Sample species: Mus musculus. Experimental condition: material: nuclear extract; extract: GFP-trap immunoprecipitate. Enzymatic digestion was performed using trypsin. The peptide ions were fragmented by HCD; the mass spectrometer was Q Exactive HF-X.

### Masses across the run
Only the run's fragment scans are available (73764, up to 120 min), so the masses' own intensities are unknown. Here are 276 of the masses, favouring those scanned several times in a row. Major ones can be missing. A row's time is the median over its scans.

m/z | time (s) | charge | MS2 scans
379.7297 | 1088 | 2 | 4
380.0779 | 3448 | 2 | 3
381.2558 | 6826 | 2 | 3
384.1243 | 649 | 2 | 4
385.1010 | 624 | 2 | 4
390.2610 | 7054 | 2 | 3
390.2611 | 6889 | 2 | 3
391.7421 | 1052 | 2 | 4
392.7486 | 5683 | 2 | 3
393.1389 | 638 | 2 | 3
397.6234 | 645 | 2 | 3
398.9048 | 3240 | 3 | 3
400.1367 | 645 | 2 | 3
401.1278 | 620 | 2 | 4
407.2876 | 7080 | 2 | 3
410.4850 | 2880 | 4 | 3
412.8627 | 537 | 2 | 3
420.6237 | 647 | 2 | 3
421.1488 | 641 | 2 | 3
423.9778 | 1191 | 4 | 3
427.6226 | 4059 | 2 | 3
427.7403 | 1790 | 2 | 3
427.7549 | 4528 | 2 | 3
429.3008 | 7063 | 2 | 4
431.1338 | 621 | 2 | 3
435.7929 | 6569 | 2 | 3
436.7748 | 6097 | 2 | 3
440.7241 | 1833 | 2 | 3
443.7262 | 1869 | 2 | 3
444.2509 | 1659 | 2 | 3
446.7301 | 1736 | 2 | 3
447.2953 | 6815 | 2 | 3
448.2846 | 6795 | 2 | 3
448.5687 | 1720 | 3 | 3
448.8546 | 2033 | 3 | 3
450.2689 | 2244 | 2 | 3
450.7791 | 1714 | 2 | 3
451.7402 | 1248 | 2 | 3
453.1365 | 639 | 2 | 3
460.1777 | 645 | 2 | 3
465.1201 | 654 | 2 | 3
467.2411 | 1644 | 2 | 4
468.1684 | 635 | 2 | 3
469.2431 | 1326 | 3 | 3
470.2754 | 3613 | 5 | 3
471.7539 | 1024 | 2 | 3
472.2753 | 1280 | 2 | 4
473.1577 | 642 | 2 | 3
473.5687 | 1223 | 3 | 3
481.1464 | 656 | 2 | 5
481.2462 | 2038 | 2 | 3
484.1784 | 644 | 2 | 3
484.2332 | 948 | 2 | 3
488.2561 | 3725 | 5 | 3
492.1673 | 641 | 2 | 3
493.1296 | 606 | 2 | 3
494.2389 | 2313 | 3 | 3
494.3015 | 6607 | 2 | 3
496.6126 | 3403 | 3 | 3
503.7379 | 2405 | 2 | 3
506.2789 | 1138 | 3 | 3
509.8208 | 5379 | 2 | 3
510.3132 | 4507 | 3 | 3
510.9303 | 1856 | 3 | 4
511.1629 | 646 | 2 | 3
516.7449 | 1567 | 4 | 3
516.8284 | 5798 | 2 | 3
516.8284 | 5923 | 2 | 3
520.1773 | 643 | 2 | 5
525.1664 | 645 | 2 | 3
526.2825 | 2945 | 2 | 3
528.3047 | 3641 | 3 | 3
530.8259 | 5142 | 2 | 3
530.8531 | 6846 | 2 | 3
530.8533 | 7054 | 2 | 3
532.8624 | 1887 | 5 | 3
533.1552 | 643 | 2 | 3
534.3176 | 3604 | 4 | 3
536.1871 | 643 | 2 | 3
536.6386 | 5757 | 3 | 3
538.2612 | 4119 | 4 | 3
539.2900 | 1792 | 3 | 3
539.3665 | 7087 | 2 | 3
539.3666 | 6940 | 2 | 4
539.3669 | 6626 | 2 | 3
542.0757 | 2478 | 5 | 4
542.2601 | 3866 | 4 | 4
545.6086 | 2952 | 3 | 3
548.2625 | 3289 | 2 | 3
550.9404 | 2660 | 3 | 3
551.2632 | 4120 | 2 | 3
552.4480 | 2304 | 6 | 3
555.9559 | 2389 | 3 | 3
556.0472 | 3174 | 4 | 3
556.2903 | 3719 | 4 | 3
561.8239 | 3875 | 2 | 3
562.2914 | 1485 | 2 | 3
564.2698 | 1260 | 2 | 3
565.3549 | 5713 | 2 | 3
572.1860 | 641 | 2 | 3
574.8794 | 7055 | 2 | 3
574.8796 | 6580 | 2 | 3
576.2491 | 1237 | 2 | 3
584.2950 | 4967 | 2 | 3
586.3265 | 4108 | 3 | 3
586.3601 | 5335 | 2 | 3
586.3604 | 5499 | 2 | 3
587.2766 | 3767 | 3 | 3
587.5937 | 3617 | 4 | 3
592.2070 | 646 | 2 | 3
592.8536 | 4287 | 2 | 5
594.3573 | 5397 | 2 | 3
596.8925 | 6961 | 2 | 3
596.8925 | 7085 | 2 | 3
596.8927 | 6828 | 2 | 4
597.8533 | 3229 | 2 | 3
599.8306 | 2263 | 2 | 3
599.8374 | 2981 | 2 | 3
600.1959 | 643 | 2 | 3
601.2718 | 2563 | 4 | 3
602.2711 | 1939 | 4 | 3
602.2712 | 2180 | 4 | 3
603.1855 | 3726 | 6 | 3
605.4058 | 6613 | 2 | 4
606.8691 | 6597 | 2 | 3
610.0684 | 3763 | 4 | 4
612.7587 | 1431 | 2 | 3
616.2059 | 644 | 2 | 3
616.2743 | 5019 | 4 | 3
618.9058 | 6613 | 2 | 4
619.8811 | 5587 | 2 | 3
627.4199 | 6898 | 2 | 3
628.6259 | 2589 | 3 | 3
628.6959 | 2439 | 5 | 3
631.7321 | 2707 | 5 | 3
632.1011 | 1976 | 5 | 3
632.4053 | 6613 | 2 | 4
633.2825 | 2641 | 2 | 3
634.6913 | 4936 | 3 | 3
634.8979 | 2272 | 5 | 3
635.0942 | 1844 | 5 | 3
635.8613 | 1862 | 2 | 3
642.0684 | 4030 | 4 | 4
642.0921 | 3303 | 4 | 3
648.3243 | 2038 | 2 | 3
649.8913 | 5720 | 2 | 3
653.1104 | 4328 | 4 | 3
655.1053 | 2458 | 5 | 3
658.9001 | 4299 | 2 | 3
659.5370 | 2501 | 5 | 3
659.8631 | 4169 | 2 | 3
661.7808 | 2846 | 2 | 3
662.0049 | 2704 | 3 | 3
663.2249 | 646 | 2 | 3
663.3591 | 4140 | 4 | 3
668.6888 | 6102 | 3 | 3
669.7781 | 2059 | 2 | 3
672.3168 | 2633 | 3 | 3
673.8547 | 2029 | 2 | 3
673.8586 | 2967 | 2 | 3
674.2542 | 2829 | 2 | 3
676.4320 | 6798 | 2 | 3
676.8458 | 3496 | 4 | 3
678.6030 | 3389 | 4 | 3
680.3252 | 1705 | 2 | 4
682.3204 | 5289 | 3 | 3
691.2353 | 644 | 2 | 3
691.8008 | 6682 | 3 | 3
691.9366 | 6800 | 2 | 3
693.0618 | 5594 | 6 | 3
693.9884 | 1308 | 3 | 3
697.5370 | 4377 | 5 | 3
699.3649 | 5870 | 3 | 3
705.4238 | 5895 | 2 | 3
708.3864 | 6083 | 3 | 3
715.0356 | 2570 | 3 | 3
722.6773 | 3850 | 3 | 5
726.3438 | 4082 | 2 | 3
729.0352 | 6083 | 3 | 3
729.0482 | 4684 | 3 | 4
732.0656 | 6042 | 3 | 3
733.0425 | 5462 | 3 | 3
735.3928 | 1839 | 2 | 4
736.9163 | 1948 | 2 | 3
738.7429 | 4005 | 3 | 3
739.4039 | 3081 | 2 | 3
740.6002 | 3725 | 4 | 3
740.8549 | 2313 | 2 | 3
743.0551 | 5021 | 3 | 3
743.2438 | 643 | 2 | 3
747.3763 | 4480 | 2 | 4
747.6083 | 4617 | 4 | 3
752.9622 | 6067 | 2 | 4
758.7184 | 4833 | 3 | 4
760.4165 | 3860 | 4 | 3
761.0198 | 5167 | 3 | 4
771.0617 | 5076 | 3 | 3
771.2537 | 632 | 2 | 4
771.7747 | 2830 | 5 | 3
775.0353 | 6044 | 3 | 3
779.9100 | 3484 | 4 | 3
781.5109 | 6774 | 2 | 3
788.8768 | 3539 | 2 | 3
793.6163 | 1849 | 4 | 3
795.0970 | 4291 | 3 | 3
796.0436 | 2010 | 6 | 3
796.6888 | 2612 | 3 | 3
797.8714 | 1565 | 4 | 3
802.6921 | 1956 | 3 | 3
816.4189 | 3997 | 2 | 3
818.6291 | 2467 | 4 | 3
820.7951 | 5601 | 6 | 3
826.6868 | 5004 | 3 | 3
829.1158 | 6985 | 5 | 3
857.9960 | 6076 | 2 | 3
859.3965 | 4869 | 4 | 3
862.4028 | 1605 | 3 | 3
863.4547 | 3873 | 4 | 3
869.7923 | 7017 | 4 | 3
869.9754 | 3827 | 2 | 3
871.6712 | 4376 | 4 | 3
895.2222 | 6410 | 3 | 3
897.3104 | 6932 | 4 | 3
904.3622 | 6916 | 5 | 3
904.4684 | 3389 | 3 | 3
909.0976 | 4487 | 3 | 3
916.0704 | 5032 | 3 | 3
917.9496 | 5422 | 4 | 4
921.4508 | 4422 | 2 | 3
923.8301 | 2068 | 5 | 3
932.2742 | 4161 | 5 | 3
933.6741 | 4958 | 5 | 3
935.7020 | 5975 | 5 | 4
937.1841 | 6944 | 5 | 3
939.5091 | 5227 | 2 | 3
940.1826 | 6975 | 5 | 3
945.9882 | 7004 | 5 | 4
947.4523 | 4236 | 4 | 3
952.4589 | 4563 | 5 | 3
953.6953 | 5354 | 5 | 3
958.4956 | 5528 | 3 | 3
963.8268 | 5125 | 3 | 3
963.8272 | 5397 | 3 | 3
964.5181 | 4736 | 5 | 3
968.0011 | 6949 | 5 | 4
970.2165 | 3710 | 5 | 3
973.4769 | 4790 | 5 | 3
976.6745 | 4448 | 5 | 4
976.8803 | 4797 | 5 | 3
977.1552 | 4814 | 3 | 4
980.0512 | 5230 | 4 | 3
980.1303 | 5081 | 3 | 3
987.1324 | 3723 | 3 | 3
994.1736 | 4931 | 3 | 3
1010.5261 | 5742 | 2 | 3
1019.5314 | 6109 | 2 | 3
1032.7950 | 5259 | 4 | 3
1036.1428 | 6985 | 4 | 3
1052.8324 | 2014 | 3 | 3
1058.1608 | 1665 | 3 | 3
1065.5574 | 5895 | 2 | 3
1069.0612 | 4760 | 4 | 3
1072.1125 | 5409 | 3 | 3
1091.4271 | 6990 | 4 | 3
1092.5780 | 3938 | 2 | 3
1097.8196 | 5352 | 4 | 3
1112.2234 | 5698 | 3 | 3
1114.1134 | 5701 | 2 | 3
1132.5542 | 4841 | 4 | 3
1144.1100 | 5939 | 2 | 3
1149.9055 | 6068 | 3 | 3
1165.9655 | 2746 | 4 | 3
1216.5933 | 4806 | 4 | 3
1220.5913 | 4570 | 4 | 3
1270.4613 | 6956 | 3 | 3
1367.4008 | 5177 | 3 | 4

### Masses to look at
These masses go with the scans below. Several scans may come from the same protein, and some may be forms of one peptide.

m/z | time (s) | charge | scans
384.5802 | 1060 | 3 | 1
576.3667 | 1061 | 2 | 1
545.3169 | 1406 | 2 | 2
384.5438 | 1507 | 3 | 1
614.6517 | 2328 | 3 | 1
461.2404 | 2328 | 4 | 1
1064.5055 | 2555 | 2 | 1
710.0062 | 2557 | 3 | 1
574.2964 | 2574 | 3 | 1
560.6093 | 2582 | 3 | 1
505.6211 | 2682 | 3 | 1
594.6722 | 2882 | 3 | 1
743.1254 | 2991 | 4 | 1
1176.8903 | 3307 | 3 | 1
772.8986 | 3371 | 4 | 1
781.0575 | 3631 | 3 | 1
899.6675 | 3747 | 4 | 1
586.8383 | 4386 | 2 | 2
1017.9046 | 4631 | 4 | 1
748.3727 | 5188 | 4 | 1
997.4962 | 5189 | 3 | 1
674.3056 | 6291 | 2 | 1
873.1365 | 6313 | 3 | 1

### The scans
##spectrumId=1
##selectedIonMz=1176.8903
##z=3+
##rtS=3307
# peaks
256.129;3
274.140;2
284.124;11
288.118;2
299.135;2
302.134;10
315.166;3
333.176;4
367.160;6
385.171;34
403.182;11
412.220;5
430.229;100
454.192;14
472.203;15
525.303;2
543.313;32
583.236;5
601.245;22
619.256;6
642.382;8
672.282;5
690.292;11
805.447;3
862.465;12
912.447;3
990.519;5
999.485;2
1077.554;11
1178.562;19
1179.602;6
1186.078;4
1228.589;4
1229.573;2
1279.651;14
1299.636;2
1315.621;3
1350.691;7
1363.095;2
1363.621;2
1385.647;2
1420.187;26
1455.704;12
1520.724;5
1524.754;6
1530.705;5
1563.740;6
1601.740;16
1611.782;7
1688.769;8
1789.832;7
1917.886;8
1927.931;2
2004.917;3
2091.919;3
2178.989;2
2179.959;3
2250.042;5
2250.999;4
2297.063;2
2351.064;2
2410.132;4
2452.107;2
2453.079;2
Suggested sequence: [Acetyl]-SATTSEAPNSAVSREASTQSSSATTSQGYVLPEGK
Est. probability: 99%
From: Deleted in azoospermia-like (Dazl, Q64368)
Assigned peaks: {"a3": 274.140, "b3-H2O": 284.124, "int(SEA)": 288.118, "int(PNS)": 299.135, "b3": 302.134, "y3-H2O": 315.166, "y3": 333.176, "b4-H2O": 385.171, "b4": 403.182, "y4-H2O": 412.220, "y4": 430.229, "b5-H2O": 472.203, "y5-H2O": 525.303, "y5": 543.313, "b6-H2O": 601.245, "b6": 619.256, "y6": 642.382, "b7-H2O": 672.282, "b7": 690.292, "y7": 805.447, "y8": 862.465, "y9": 990.519, "y10": 1077.554, "y23++": 1186.078, "y12": 1279.651, "y13": 1350.691, "y28++": 1420.187, "y29++": 1455.704, "y15": 1524.754, "b15": 1530.705, "y31++": 1563.740, "b16": 1601.740, "y16": 1611.782, "b17": 1688.769, "b18": 1789.832, "b19": 1917.886, "y19": 1927.931, "b20": 2004.917, "b21": 2091.919, "b22": 2178.989, "b24": 2351.064, "b25": 2452.107}

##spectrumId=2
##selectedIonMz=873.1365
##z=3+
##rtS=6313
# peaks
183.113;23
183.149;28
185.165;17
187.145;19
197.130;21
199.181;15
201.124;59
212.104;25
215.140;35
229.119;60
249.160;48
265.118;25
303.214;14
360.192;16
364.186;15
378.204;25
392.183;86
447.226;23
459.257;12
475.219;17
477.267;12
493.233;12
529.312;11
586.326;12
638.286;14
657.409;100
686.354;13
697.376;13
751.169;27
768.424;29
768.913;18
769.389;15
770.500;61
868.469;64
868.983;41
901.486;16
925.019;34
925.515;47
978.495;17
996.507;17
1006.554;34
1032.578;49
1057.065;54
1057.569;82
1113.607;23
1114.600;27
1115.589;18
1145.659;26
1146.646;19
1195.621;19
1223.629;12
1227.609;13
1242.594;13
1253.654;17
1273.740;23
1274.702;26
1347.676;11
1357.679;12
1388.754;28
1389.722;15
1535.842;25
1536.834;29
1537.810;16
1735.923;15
Suggested sequence: LDYITYLSIFDQLFDIPKERK
Est. probability: 99%
From: Splicing factor 3A subunit 3 (Sf3a3, Q9D554)
Assigned peaks: {"int(IT-CO)": 187.145, "int(IT-H2O)": 197.130, "a2": 201.124, "int(IT)": 215.140, "b2": 229.119, "int(TY)": 265.118, "y2": 303.214, "int(YIT-H2O)": 360.192, "a3": 364.186, "int(YIT)": 378.204, "b3": 392.183, "int(DYIT)": 493.233, "y5": 657.409, "y11-NH3++": 686.354, "y12++": 768.424, "b6": 769.389, "y6": 770.500, "y14++": 868.469, "y15++": 925.019, "y15++ 13C": 925.515, "y16++": 1006.554, "y8": 1032.578, "y17++": 1057.065, "y17++ 13C": 1057.569, "y18++": 1113.607, "y9": 1145.659, "b20-NH3++": 1227.609, "y10": 1273.740, "y11": 1388.754, "y12": 1535.842, "y12 13C": 1536.834, "y14": 1735.923}

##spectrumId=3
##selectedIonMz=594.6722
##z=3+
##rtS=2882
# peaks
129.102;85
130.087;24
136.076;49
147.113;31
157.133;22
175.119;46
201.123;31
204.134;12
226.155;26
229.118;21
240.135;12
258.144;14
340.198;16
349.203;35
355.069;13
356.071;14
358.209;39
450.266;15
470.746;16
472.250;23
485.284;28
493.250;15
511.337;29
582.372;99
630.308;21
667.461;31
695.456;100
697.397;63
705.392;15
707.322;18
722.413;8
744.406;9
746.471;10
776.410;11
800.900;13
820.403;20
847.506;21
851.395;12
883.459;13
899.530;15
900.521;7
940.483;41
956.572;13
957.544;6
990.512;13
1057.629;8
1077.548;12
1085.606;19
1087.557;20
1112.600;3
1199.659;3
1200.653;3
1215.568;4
Suggested sequence: RGLALALFGGEPKNPGGK
Est. probability: 99%
From: DNA replication licensing factor MCM2 (Mcm2, P97310)
Assigned peaks: {"y1-H2O": 129.102, "y1-NH3": 130.087, "y1": 147.113, "y2": 204.134, "int(PK)": 226.155, "y4-H2O": 340.198, "y7++": 349.203, "y4": 358.209, "y10++": 470.746, "y5": 472.250, "b5": 511.337, "b6": 582.372, "a7": 667.461, "b7": 695.456, "y7": 697.397, "y9": 883.459, "b9": 899.530, "y10": 940.483, "b10": 956.572, "b11": 1085.606, "y11": 1087.557, "y12": 1200.653}

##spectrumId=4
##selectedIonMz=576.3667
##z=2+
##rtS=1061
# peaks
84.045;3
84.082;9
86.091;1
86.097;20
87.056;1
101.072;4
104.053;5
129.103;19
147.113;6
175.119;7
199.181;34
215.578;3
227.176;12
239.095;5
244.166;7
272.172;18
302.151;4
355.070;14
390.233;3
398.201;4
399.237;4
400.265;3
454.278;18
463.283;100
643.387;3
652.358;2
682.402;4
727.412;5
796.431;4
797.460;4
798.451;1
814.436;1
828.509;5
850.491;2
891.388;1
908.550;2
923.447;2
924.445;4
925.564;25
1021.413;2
Suggested sequence: LLPGKDRKPK
Est. probability: 99%
From: Nuclear speckle splicing regulatory protein 1 (Nsrp1, Q5NCR9)
Assigned peaks: {"Imm-K-NH3": 84.082, "Imm-L/I": 86.097, "y1-H2O": 129.103, "y1": 147.113, "a2": 199.181, "b2": 227.176, "y2": 244.166, "int(PGKD)": 398.201, "y8-H2O++": 454.278, "y8++": 463.283, "y5": 643.387, "int(PGKDRK)": 682.402, "y7": 828.509, "y8": 925.564}

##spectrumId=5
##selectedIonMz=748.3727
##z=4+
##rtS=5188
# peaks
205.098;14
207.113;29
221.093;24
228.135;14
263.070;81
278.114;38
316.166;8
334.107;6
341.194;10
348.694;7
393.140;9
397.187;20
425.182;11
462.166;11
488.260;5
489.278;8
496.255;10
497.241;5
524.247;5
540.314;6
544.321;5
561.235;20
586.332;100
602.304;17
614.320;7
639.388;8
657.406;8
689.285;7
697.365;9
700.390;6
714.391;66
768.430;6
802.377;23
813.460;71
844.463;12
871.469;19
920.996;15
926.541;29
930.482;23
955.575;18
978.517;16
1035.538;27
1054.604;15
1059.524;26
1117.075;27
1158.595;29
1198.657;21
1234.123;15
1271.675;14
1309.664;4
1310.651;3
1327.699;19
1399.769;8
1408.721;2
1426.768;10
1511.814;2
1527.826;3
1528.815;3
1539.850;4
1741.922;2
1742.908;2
Suggested sequence: GYGFVSFYNDVDVQKIVESQINFHGK
Est. probability: 99%
From: Deleted in azoospermia-like (Dazl, Q64368)
Assigned peaks: {"b2": 221.093, "b3": 278.114, "y3": 341.194, "int(YND)": 393.140, "a4": 397.187, "b4": 425.182, "y4": 488.260, "a5": 496.255, "int(VSFY)": 497.241, "b5": 524.247, "y5": 602.304, "y12++": 700.390, "y15++": 871.469, "y16++": 920.996, "y8": 930.482, "y17++": 978.517, "y18++": 1035.538, "y9": 1059.524, "y19++": 1117.075, "y10": 1158.595, "y21++": 1234.123, "y11": 1271.675, "y12": 1399.769, "y13": 1527.826, "y15": 1741.922}

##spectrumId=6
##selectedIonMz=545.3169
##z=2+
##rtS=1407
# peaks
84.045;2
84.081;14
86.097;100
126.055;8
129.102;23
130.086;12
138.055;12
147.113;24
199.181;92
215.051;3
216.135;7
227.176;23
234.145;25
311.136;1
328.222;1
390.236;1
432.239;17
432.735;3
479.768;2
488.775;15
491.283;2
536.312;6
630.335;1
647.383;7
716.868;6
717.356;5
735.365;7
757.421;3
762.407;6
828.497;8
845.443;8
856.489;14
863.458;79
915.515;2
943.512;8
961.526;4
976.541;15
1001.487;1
Suggested sequence: IITDRTGVSK
Est. probability: 99%
From: Deleted in azoospermia-like (Dazl, Q64368)
Assigned peaks: {"Imm-K-NH3": 84.081, "Imm-L/I": 86.097, "y1-H2O": 129.102, "y1-NH3": 130.086, "y1": 147.113, "a2": 199.181, "y2-H2O": 216.135, "b2": 227.176, "y2": 234.145, "b3": 328.222, "y4": 390.236, "y9-H2O++": 479.768, "y9++": 488.775, "y5": 491.283, "prec-H2O++": 536.312, "y6": 647.383, "b7": 757.421, "y7": 762.407, "a8": 828.497, "y8-H2O": 845.443, "b8": 856.489, "y8": 863.458, "b9": 943.512, "y9": 976.541}

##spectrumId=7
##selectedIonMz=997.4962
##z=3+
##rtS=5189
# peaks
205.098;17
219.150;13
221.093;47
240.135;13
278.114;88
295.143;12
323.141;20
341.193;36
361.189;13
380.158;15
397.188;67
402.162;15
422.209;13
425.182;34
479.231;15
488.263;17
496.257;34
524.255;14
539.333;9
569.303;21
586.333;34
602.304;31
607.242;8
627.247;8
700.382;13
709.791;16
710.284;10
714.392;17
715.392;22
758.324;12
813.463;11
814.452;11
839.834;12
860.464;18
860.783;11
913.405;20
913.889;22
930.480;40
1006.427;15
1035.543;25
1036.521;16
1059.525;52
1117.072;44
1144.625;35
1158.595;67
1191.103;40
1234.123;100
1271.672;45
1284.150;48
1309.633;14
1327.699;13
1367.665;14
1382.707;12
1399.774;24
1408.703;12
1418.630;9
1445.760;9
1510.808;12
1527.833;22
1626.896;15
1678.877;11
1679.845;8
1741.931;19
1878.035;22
Same neutral mass as scan 5, in a different charge state and at about the same time. Recurring here: that scan's y11, y12, y12++, y13, y15, y18++, y19++ and y21++.
Suggested sequence: GYGFVSFYNDVDVQKIVESQINFHGK
Est. probability: 99%
From: Deleted in azoospermia-like (Dazl, Q64368)
Assigned peaks: {"int(GF)": 205.098, "b2": 221.093, "b3": 278.114, "y3": 341.193, "a4": 397.188, "b4": 425.182, "y4": 488.263, "a5": 496.257, "b5": 524.255, "y5": 602.304, "y12++": 700.382, "y6": 715.392, "y8": 930.480, "y18++": 1035.543, "y9": 1059.525, "y19++": 1117.072, "y10": 1158.595, "y21++": 1234.123, "y11": 1271.672, "y12": 1399.774, "y13-NH3": 1510.808, "y13": 1527.833, "y14": 1626.896, "y15": 1741.931}

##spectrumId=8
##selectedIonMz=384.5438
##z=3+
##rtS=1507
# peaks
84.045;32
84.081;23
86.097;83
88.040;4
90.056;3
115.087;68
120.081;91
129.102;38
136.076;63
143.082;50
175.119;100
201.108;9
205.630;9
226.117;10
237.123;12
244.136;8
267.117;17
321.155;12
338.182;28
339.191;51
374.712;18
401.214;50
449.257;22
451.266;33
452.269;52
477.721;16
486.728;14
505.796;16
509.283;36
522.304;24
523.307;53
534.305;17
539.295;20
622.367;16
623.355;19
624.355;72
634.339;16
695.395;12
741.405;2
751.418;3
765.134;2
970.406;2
Suggested sequence: SRPPALEPER
Est. probability: 99%
From: Polycomb group RING finger protein 6 (Pcgf6, Q99NA9)
Assigned peaks: {"Imm-E-H2O": 84.045, "Imm-L/I": 86.097, "y1": 175.119, "y3++": 201.108, "y3": 401.214, "b5": 509.283, "b6": 622.367}

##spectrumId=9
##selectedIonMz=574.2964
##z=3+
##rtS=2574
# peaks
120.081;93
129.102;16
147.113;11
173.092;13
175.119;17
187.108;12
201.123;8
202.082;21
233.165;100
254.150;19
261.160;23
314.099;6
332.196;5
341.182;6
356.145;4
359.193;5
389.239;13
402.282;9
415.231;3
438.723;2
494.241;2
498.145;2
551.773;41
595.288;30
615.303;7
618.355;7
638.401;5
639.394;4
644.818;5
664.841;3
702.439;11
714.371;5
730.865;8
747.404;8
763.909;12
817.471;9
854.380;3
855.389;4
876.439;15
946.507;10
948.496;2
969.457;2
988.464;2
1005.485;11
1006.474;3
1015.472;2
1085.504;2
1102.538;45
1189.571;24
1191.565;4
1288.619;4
Suggested sequence: FIATVSPEEETDKVR
Est. probability: 99%
From: Leucine-rich repeat and WD repeat-containing protein 1 (LRWD1, Q8BUI3)
Assigned peaks: {"Imm-F": 120.081, "int(AT)": 173.092, "y1": 175.119, "int(VS)": 187.108, "int(TV)": 201.123, "a2": 233.165, "b2": 261.160, "b3": 332.196, "int(PEE)": 356.145, "int(ATVS)": 359.193, "y3": 402.282, "b4-H2O": 415.231, "y7++": 438.723, "y8-H2O++": 494.241, "y9++": 551.773, "y10++": 595.288, "y5": 618.355, "y11++": 644.818, "y13++": 730.865, "y6": 747.404, "y7": 876.439, "y8-NH3": 988.464, "y8": 1005.485, "y9": 1102.538, "y10": 1189.571}
Further peaks fit a co-eluting peptide: SNEDSLILEK [z=2] - y1 147.113, b2 202.082, y3 389.239, y6 702.439, y7 817.471, y8 946.507

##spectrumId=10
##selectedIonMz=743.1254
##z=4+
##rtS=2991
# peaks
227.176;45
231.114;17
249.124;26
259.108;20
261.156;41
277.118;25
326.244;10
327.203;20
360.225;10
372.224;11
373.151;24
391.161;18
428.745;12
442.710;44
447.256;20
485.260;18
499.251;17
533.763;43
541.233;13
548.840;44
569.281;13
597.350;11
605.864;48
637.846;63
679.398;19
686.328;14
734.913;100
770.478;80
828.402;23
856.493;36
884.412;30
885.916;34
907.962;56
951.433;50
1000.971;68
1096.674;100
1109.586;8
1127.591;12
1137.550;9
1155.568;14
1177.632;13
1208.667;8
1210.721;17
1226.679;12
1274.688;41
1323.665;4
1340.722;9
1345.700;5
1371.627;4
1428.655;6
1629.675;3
Suggested sequence: VHGHGGAGGPGLSAPEGWAPPHSPPSVLSTR
Est. probability: 60%
From: Zinc finger protein 513 (Znf513, Q6PD29), if the peptide is right
Assigned peaks: {"int(EGW)": 373.151, "y8++": 428.745, "b11++": 442.710, "b12++": 499.251, "b13-H2O++": 533.763, "b14-H2O++": 569.281, "y12++": 637.846, "y8": 856.493, "b11": 884.412, "y17++": 907.962, "b14-H2O": 1137.550, "b14": 1155.568, "y11": 1177.632, "y12": 1274.688}
Further peaks fit a co-eluting peptide: EFNPTKPLLSVNK [z=2] - y2 261.156, b2 277.118, y3 360.225, b3 391.161, y4 447.256, y7 770.478, y10 1096.674, y11 1210.721, b11 1226.679, b12 1340.722

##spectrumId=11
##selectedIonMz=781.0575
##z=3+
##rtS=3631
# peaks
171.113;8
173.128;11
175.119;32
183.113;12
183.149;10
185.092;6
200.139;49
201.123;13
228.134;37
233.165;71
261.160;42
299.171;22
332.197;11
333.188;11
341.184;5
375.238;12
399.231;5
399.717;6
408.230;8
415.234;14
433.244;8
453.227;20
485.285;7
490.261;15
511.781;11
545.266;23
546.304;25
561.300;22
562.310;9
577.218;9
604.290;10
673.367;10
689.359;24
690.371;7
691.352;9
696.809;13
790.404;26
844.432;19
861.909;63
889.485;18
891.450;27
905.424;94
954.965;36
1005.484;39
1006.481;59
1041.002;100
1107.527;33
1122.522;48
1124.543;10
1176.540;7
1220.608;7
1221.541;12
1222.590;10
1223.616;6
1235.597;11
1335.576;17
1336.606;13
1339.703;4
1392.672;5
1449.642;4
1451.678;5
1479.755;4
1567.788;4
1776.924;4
Relative to scan 9, the neutral mass is about 620.28 Da heavier. Shared peaks include that scan's b2, b3 and y1. Shifted by that mass, divided by the ion's charge: scan 9's y9++ to 861.909 (y14++ here), y10++ to 905.424 (y15++ here), y11++ to 954.965 (y16++ here), y13++ to 1041.002 (y18++ here).
Suggested sequence: FIATVSPEEETDKVRADFMR
Est. probability: 90%
From: Leucine-rich repeat and WD repeat-containing protein 1 (LRWD1, Q8BUI3)
Assigned peaks: {"int(TV-CO)": 173.128, "y1": 175.119, "int(TV-H2O)": 183.113, "int(SP)": 185.092, "int(TV)": 201.123, "a2": 233.165, "b2": 261.160, "b3": 332.197, "b4-H2O": 415.234, "b4": 433.244, "y3": 453.227, "y8++": 511.781, "y14++": 861.909, "y15++": 905.424, "y16++": 954.965, "y17++": 1005.484, "y18++": 1041.002}

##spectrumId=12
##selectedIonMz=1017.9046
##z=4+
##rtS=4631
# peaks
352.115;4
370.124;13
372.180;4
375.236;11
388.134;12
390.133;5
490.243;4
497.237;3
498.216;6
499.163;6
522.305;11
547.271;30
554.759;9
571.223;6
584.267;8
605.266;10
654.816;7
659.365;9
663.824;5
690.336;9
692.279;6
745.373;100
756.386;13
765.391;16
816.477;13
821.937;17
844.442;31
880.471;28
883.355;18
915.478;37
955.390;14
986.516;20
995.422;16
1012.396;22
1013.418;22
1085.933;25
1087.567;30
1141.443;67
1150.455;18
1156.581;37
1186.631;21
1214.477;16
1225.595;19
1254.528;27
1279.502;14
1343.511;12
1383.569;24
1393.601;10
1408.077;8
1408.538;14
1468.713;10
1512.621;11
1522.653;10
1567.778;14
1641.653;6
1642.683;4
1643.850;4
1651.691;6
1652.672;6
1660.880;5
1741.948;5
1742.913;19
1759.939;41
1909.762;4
Suggested sequence: GRFEDYDEELEEEEEMEEEEEEEEEMSHFSLR
Est. probability: 99%
From: Polycomb group RING finger protein 6 (Pcgf6, Q99NA9)
Assigned peaks: {"int(EEE-H2O)": 370.124, "y3": 375.236, "int(EEE)": 388.134, "int(EEM)": 390.133, "b4": 490.243, "y4": 522.305, "b9++": 571.223, "b5": 605.266, "y5": 659.365, "b11++": 692.279, "b7": 883.355, "y15++": 955.390, "b8": 1012.396, "prec-H2O++++": 1013.418, "b9": 1141.443, "y19++": 1214.477, "b10": 1254.528, "y21++": 1343.511, "b11": 1383.569, "y11": 1393.601, "b12": 1512.621, "y12": 1522.653, "b13": 1641.653, "y13": 1651.691, "y15": 1909.762}

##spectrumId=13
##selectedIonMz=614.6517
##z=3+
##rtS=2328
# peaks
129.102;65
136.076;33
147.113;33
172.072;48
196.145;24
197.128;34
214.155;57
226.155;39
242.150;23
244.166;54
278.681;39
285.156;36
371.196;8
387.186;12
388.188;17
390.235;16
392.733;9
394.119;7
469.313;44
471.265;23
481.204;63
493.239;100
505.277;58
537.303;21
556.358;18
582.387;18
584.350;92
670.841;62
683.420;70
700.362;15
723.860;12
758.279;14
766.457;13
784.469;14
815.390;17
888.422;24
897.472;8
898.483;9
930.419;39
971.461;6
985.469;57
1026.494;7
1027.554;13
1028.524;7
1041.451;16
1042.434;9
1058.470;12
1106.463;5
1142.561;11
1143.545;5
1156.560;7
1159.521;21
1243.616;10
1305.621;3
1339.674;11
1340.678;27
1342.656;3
Suggested sequence: LRNSLVTQDDYFKDK
Est. probability: 99%
From: Deleted in azoospermia-like (Dazl, Q64368)
Assigned peaks: {"y1-H2O": 129.102, "Imm-Y": 136.076, "y1": 147.113, "y3": 390.235, "b7++": 392.733, "b4": 471.265, "b9-H2O++": 505.277, "y4": 537.303, "a5": 556.358, "b5": 584.350, "b6": 683.420, "y5": 700.362, "b7-H2O": 766.457, "b7": 784.469, "y6": 815.390, "y7": 930.419, "b9": 1027.554, "y8-NH3": 1041.451, "y8": 1058.470, "b10": 1142.561, "y9": 1159.521, "b11": 1305.621}

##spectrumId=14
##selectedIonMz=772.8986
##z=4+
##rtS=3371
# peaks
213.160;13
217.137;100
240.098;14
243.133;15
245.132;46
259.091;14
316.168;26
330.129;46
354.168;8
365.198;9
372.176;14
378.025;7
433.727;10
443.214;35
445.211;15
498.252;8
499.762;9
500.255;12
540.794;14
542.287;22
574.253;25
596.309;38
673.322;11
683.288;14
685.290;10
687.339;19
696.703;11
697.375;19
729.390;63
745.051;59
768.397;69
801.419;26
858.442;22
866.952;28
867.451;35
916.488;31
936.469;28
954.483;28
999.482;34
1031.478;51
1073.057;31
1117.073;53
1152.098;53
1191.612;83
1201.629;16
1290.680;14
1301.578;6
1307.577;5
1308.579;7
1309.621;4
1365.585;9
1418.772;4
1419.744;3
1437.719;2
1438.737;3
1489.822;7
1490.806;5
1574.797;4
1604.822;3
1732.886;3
Suggested sequence: MIAEELVASGGAQVQDAKVPVEHPQAAGASK
Est. probability: 99%
From: Leucine-rich repeat and WD repeat-containing protein 1 (LRWD1, Q8BUI3)
Assigned peaks: {"int(LV)": 213.160, "a2": 217.137, "int(EL)": 243.133, "b2": 245.132, "int(EE)": 259.091, "b3": 316.168, "int(AEE)": 330.129, "int(EEL-H2O)": 354.168, "y8++": 365.198, "int(EEL)": 372.176, "y9++": 433.727, "int(IAEE)": 443.214, "b4": 445.211, "y10++": 498.252, "b5": 574.253, "y12++": 596.309, "b6": 687.339, "y21+++": 696.703, "y8": 729.390, "y24+++": 768.397, "y25+++": 801.419, "y17-NH3++": 858.442, "y17++": 866.952, "y17++ 13C": 867.451, "y18++": 916.488, "y22++": 1073.057, "y24++": 1152.098, "y12": 1191.612, "y25++": 1201.629, "y13": 1290.680, "y14": 1418.772, "y15": 1489.822, "y17": 1732.886}

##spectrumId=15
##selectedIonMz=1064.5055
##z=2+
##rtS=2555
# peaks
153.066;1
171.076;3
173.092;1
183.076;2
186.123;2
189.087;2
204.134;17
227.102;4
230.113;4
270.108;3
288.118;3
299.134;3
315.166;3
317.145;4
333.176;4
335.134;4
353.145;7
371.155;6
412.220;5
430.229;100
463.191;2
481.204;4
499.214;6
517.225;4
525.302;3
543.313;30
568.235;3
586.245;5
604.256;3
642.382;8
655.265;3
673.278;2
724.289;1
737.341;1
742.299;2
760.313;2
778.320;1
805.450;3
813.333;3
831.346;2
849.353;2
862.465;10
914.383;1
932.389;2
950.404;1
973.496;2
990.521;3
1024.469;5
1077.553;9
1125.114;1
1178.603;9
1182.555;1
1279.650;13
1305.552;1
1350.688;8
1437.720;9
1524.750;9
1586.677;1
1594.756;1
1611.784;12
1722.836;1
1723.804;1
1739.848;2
Against scan 1, this peptide measures about 1400.65 Da lighter. The peaks in common include that scan's y7, y8, y9, y10, y12, y13, y15 and y16. Moved by the same mass: that scan's b17 to 288.118 (b3 here), b19 to 517.225 (b5 here), b20 to 604.256 (b6 here), b22 to 778.320 (b8 here), b24 to 950.404 (b10 here).
Suggested sequence: EASTQSSSATTSQGYVLPEGK
Est. probability: 99%
From: Deleted in azoospermia-like (Dazl, Q64368)
Assigned peaks: {"int(ST-H2O)": 171.076, "a2": 173.092, "b2-H2O": 183.076, "y2-H2O": 186.123, "int(ST)": 189.087, "y2": 204.134, "int(PE)": 227.102, "int(TQ)": 230.113, "b3-H2O": 270.108, "b3": 288.118, "int(STQ-H2O)": 299.134, "y3-H2O": 315.166, "int(STQ)": 317.145, "y3": 333.176, "b4-H2O": 371.155, "y4-H2O": 412.220, "y4": 430.229, "b5-H2O": 499.214, "b5": 517.225, "y5-H2O": 525.302, "y5": 543.313, "b6-H2O": 586.245, "b6": 604.256, "y6": 642.382, "b7-H2O": 673.278, "b8-H2O": 760.313, "b8": 778.320, "y7": 805.450, "b9-H2O": 831.346, "b9": 849.353, "y8": 862.465, "b10-H2O": 932.389, "b10": 950.404, "y9-NH3": 973.496, "y9": 990.521, "y10": 1077.553, "y11": 1178.603, "y12": 1279.650, "b14-H2O": 1305.552, "y13": 1350.688, "y14": 1437.720, "y15": 1524.750, "y16-NH3": 1594.756, "y16": 1611.784, "y17": 1739.848}

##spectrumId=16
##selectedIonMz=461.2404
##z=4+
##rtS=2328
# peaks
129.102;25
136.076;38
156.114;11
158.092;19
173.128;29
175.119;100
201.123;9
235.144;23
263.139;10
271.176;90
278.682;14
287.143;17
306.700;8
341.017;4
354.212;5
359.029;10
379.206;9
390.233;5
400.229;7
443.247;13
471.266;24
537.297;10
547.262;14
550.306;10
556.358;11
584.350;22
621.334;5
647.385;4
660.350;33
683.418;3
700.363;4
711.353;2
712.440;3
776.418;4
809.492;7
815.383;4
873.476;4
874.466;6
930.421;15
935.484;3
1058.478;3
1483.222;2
Same neutral mass as scan 13, at another charge and at about the same time. The peaks in common include scan 13's b5, b6, y3, y4, y5, y6, y7 and y8.
Suggested sequence: LRNSLVTQDDYFKDK
Est. probability: 99%
From: Deleted in azoospermia-like (Dazl, Q64368)
Assigned peaks: {"y1-H2O": 129.102, "Imm-Y": 136.076, "y3": 390.233, "b4": 471.266, "y4": 537.297, "a5": 556.358, "b5": 584.350, "b6": 683.418, "y5": 700.363, "y6": 815.383, "y7": 930.421, "y8": 1058.478}

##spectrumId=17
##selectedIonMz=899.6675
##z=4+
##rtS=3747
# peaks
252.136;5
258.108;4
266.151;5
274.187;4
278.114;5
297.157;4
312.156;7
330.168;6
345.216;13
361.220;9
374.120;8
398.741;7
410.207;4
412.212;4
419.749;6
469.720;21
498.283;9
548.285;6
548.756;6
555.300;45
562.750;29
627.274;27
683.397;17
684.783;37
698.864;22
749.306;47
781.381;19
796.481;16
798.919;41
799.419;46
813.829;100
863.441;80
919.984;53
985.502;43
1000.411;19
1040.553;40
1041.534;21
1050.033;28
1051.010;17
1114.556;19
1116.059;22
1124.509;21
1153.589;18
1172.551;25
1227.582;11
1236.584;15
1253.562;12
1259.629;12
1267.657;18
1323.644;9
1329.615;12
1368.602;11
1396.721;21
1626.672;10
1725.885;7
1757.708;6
Suggested sequence: HVERATEDGEEDEEMIESIENLEDLKGHSVR
Est. probability: 99%
From: DNA replication licensing factor MCM2 (Mcm2, P97310)
Assigned peaks: {"y2": 274.187, "b5++": 297.157, "int(IES-H2O)": 312.156, "int(IES)": 330.168, "y3": 361.220, "int(EED)": 374.120, "y7++": 398.741, "b7++": 412.212, "b8++": 469.720, "y4": 498.283, "y5": 555.300, "b10++": 562.750, "b11++": 627.274, "y6": 683.397, "b12++": 684.783, "y12++": 698.864, "b13++": 749.306, "y7": 796.481, "y14++": 798.919, "y14++ 13C": 799.419, "b14++": 813.829, "y15++": 863.441, "y16++": 919.984, "y17++": 985.502, "b17++": 1000.411, "y9": 1040.553, "y18++": 1050.033, "y19++": 1114.556, "b10": 1124.509, "y21-H2O++": 1227.582, "y21++": 1236.584, "b11": 1253.562, "y11": 1267.657, "y23++": 1329.615, "y12": 1396.721, "b14": 1626.672, "y15": 1725.885, "b15": 1757.708}

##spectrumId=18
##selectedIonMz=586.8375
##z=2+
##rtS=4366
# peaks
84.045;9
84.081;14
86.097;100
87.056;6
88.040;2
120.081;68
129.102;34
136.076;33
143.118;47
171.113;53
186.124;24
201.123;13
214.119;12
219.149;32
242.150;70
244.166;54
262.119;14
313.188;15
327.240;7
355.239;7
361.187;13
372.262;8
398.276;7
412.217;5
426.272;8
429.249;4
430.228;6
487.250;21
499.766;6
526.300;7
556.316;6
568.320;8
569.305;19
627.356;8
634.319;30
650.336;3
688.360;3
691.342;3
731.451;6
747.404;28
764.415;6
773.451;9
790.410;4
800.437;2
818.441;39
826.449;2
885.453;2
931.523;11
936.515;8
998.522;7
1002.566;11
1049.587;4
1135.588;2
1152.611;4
Suggested sequence: GLALALFGGEPK
Est. probability: 99%
From: DNA replication licensing factor MCM2 (Mcm2, P97310)
Assigned peaks: {"Imm-E-H2O": 84.045, "Imm-K-NH3": 84.081, "Imm-L/I": 86.097, "Imm-F": 120.081, "y1-H2O": 129.102, "a2": 143.118, "b2": 171.113, "b3": 242.150, "y2": 244.166, "int(FGG)": 262.119, "a5": 398.276, "y4-H2O": 412.217, "b5": 426.272, "y4": 430.228, "y5": 487.250, "y6": 634.319, "y7": 747.404, "y8-H2O": 800.437, "y8": 818.441, "y9": 931.523, "y10": 1002.566}
Further peaks fit a co-eluting peptide: LLMLQNALTTMLPHHAGLNPR [z=4] - y5 556.316, y6 627.356, y7 764.415, y9 998.522

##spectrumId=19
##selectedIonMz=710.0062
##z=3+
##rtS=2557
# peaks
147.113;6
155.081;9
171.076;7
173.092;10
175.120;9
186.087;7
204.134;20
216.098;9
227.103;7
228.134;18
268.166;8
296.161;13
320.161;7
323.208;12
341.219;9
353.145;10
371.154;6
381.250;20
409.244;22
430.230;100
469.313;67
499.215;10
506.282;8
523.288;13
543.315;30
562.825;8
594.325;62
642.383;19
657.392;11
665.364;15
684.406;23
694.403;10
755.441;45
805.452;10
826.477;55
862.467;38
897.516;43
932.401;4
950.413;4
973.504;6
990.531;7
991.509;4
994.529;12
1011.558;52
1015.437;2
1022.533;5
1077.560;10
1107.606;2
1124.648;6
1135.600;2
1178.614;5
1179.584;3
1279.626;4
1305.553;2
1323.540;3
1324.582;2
The same neutral mass as scan 15, in a different charge state and at about the same time. Recurring here: that scan's y4, y5, y6, y7, y8, y9, y10 and y11.
Suggested sequence: EASTQSSSATTSQGYVLPEGK
Est. probability: 99%
From: Deleted in azoospermia-like (Dazl, Q64368)
Assigned peaks: {"y1": 147.113, "a2": 173.092, "y2": 204.134, "int(GYV)": 320.161, "b4-H2O": 371.154, "y4": 430.230, "b5-H2O": 499.215, "y5": 543.315, "y6": 642.383, "y7": 805.452, "y8": 862.467, "b10-H2O": 932.401, "b10": 950.413, "y9-NH3": 973.504, "y9": 990.531, "y10": 1077.560, "y11": 1178.614, "b14-H2O": 1305.553}

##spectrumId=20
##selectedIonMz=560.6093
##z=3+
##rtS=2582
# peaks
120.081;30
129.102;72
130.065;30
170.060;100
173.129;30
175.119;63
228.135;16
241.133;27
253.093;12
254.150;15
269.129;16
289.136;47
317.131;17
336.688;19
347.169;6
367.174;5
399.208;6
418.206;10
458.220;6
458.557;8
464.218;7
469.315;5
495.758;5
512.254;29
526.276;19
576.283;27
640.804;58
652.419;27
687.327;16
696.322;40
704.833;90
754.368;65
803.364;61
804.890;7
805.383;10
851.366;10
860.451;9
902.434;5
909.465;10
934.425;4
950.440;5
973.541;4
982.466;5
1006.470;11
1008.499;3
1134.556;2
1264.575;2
Suggested sequence: ATVQEQPERDFFGR
Est. probability: 99%
From: Chromosome transmission fidelity protein 18 homolog (Chtf18, Q8BIW9)
Assigned peaks: {"Imm-F": 120.081, "y1": 175.119, "int(VQ)": 228.135, "b3-H2O": 254.150, "y6++": 399.208, "y8++": 512.254, "y4": 526.276, "y9++": 576.283, "y10++": 640.804, "y11-NH3++": 696.322, "y11++": 704.833, "b7": 754.368, "y13++": 804.890, "y8-NH3": 1006.470}

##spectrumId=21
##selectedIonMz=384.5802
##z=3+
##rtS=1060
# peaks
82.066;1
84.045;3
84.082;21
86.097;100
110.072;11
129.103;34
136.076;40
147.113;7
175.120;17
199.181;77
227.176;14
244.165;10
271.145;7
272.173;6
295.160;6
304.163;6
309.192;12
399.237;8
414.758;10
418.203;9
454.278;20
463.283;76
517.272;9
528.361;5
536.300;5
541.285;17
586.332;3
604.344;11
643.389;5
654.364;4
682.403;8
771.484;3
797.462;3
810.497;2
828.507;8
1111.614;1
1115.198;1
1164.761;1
Same neutral mass as scan 4, at another charge and at about the same time. Shared peaks include that scan's b2, y1, y2, y5, y7 and y8++.
Suggested sequence: LLPGKDRKPK
Est. probability: 99%
From: Nuclear speckle splicing regulatory protein 1 (Nsrp1, Q5NCR9)
Assigned peaks: {"Imm-K-NH3": 84.082, "Imm-L/I": 86.097, "y1-H2O": 129.103, "y1": 147.113, "a2": 199.181, "b2": 227.176, "y2": 244.165, "y8+++": 309.192, "y7++": 414.758, "y8-H2O++": 454.278, "y8++": 463.283, "y4": 528.361, "y5": 643.389, "int(PGKDRK)": 682.403, "y6": 771.484, "y7-H2O": 810.497, "y7": 828.507}

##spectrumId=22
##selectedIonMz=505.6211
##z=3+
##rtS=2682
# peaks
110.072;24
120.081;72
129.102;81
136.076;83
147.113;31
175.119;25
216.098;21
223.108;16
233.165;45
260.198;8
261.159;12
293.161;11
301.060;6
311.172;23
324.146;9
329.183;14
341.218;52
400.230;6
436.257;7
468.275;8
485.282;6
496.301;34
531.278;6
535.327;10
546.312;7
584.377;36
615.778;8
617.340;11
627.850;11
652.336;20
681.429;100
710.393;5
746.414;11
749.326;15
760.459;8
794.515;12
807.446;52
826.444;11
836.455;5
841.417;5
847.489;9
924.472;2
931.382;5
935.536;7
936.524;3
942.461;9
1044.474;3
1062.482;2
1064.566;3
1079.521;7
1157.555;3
Suggested sequence: LFYGVKPGPGVGAPR
Est. probability: 99%
From: Phostensin (Ppp1r18, Q8BQ30)
Assigned peaks: {"Imm-F": 120.081, "Imm-Y": 136.076, "y1": 175.119, "a2": 233.165, "b2": 261.159, "int(GPGV)": 311.172, "y4": 400.230, "y10++": 468.275, "y13++": 627.850, "y8": 710.393, "y9": 807.446, "y10": 935.536}

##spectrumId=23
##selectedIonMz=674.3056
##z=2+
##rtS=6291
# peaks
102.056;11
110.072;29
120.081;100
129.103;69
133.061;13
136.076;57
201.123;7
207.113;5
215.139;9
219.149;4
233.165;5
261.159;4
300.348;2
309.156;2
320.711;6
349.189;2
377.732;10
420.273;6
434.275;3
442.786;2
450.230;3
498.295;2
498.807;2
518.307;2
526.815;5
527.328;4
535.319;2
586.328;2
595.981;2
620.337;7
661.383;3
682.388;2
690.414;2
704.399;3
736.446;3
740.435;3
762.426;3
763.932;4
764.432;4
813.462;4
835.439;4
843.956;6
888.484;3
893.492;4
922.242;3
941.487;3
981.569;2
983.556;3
Suggested sequence: not identified

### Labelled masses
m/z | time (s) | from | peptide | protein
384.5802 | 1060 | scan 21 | LLPGKDRKPK | Nsrp1
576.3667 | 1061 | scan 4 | LLPGKDRKPK | Nsrp1
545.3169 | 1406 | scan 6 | IITDRTGVSK | Dazl
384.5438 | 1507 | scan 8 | SRPPALEPER | Pcgf6
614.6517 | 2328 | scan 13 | LRNSLVTQDDYFKDK | Dazl
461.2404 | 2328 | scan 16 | LRNSLVTQDDYFKDK | Dazl
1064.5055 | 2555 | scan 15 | EASTQSSSATTSQGYVLPEGK | Dazl
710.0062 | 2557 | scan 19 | EASTQSSSATTSQGYVLPEGK | Dazl
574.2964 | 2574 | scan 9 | FIATVSPEEETDKVR | LRWD1
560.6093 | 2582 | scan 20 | ATVQEQPERDFFGR | Chtf18
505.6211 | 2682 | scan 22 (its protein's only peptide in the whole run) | LFYGVKPGPGVGAPR | Ppp1r18 (rests on one peptide)
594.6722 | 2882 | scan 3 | RGLALALFGGEPKNPGGK | Mcm2
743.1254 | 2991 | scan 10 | VHGHGGAGGPGLSAPEGWAPPHSPPSVLSTR (uncertain) | Znf513, if the peptide is right
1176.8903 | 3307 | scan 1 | [Acetyl]-SATTSEAPNSAVSREASTQSSSATTSQGYVLPEGK | Dazl
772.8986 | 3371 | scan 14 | MIAEELVASGGAQVQDAKVPVEHPQAAGASK | LRWD1
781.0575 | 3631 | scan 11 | FIATVSPEEETDKVRADFMR | LRWD1
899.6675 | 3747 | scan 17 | HVERATEDGEEDEEMIESIENLEDLKGHSVR | Mcm2
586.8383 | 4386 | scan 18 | GLALALFGGEPK | Mcm2
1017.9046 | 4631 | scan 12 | GRFEDYDEELEEEEEMEEEEEEEEEMSHFSLR | Pcgf6
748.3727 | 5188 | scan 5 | GYGFVSFYNDVDVQKIVESQINFHGK | Dazl
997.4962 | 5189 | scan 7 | GYGFVSFYNDVDVQKIVESQINFHGK | Dazl
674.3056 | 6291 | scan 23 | unassigned | -
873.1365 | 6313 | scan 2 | LDYITYLSIFDQLFDIPKERK | Sf3a3

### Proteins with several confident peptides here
- Scans 1, 5, 6, 7, 13, 15, 16 and 19: 5 peptides of Deleted in azoospermia-like (Dazl, Q64368). These scans cover residues 2-36, 71-106 and 266-280 of its 298 residues.
- Scans 3, 17 and 18: 3 peptides of DNA replication licensing factor MCM2 (Mcm2, P97310). These scans cover residues 153-183 and 493-510 of its 904 residues.
- Scans 8 and 12: 2 peptides of Polycomb group RING finger protein 6 (Pcgf6, Q99NA9). These scans cover residues 63-72 and 79-110 of its 353 residues.
- Scans 9, 11 and 14: 3 peptides of Leucine-rich repeat and WD repeat-containing protein 1 (LRWD1, Q8BUI3). These scans cover residues 152-171 and 194-224 of its 648 residues.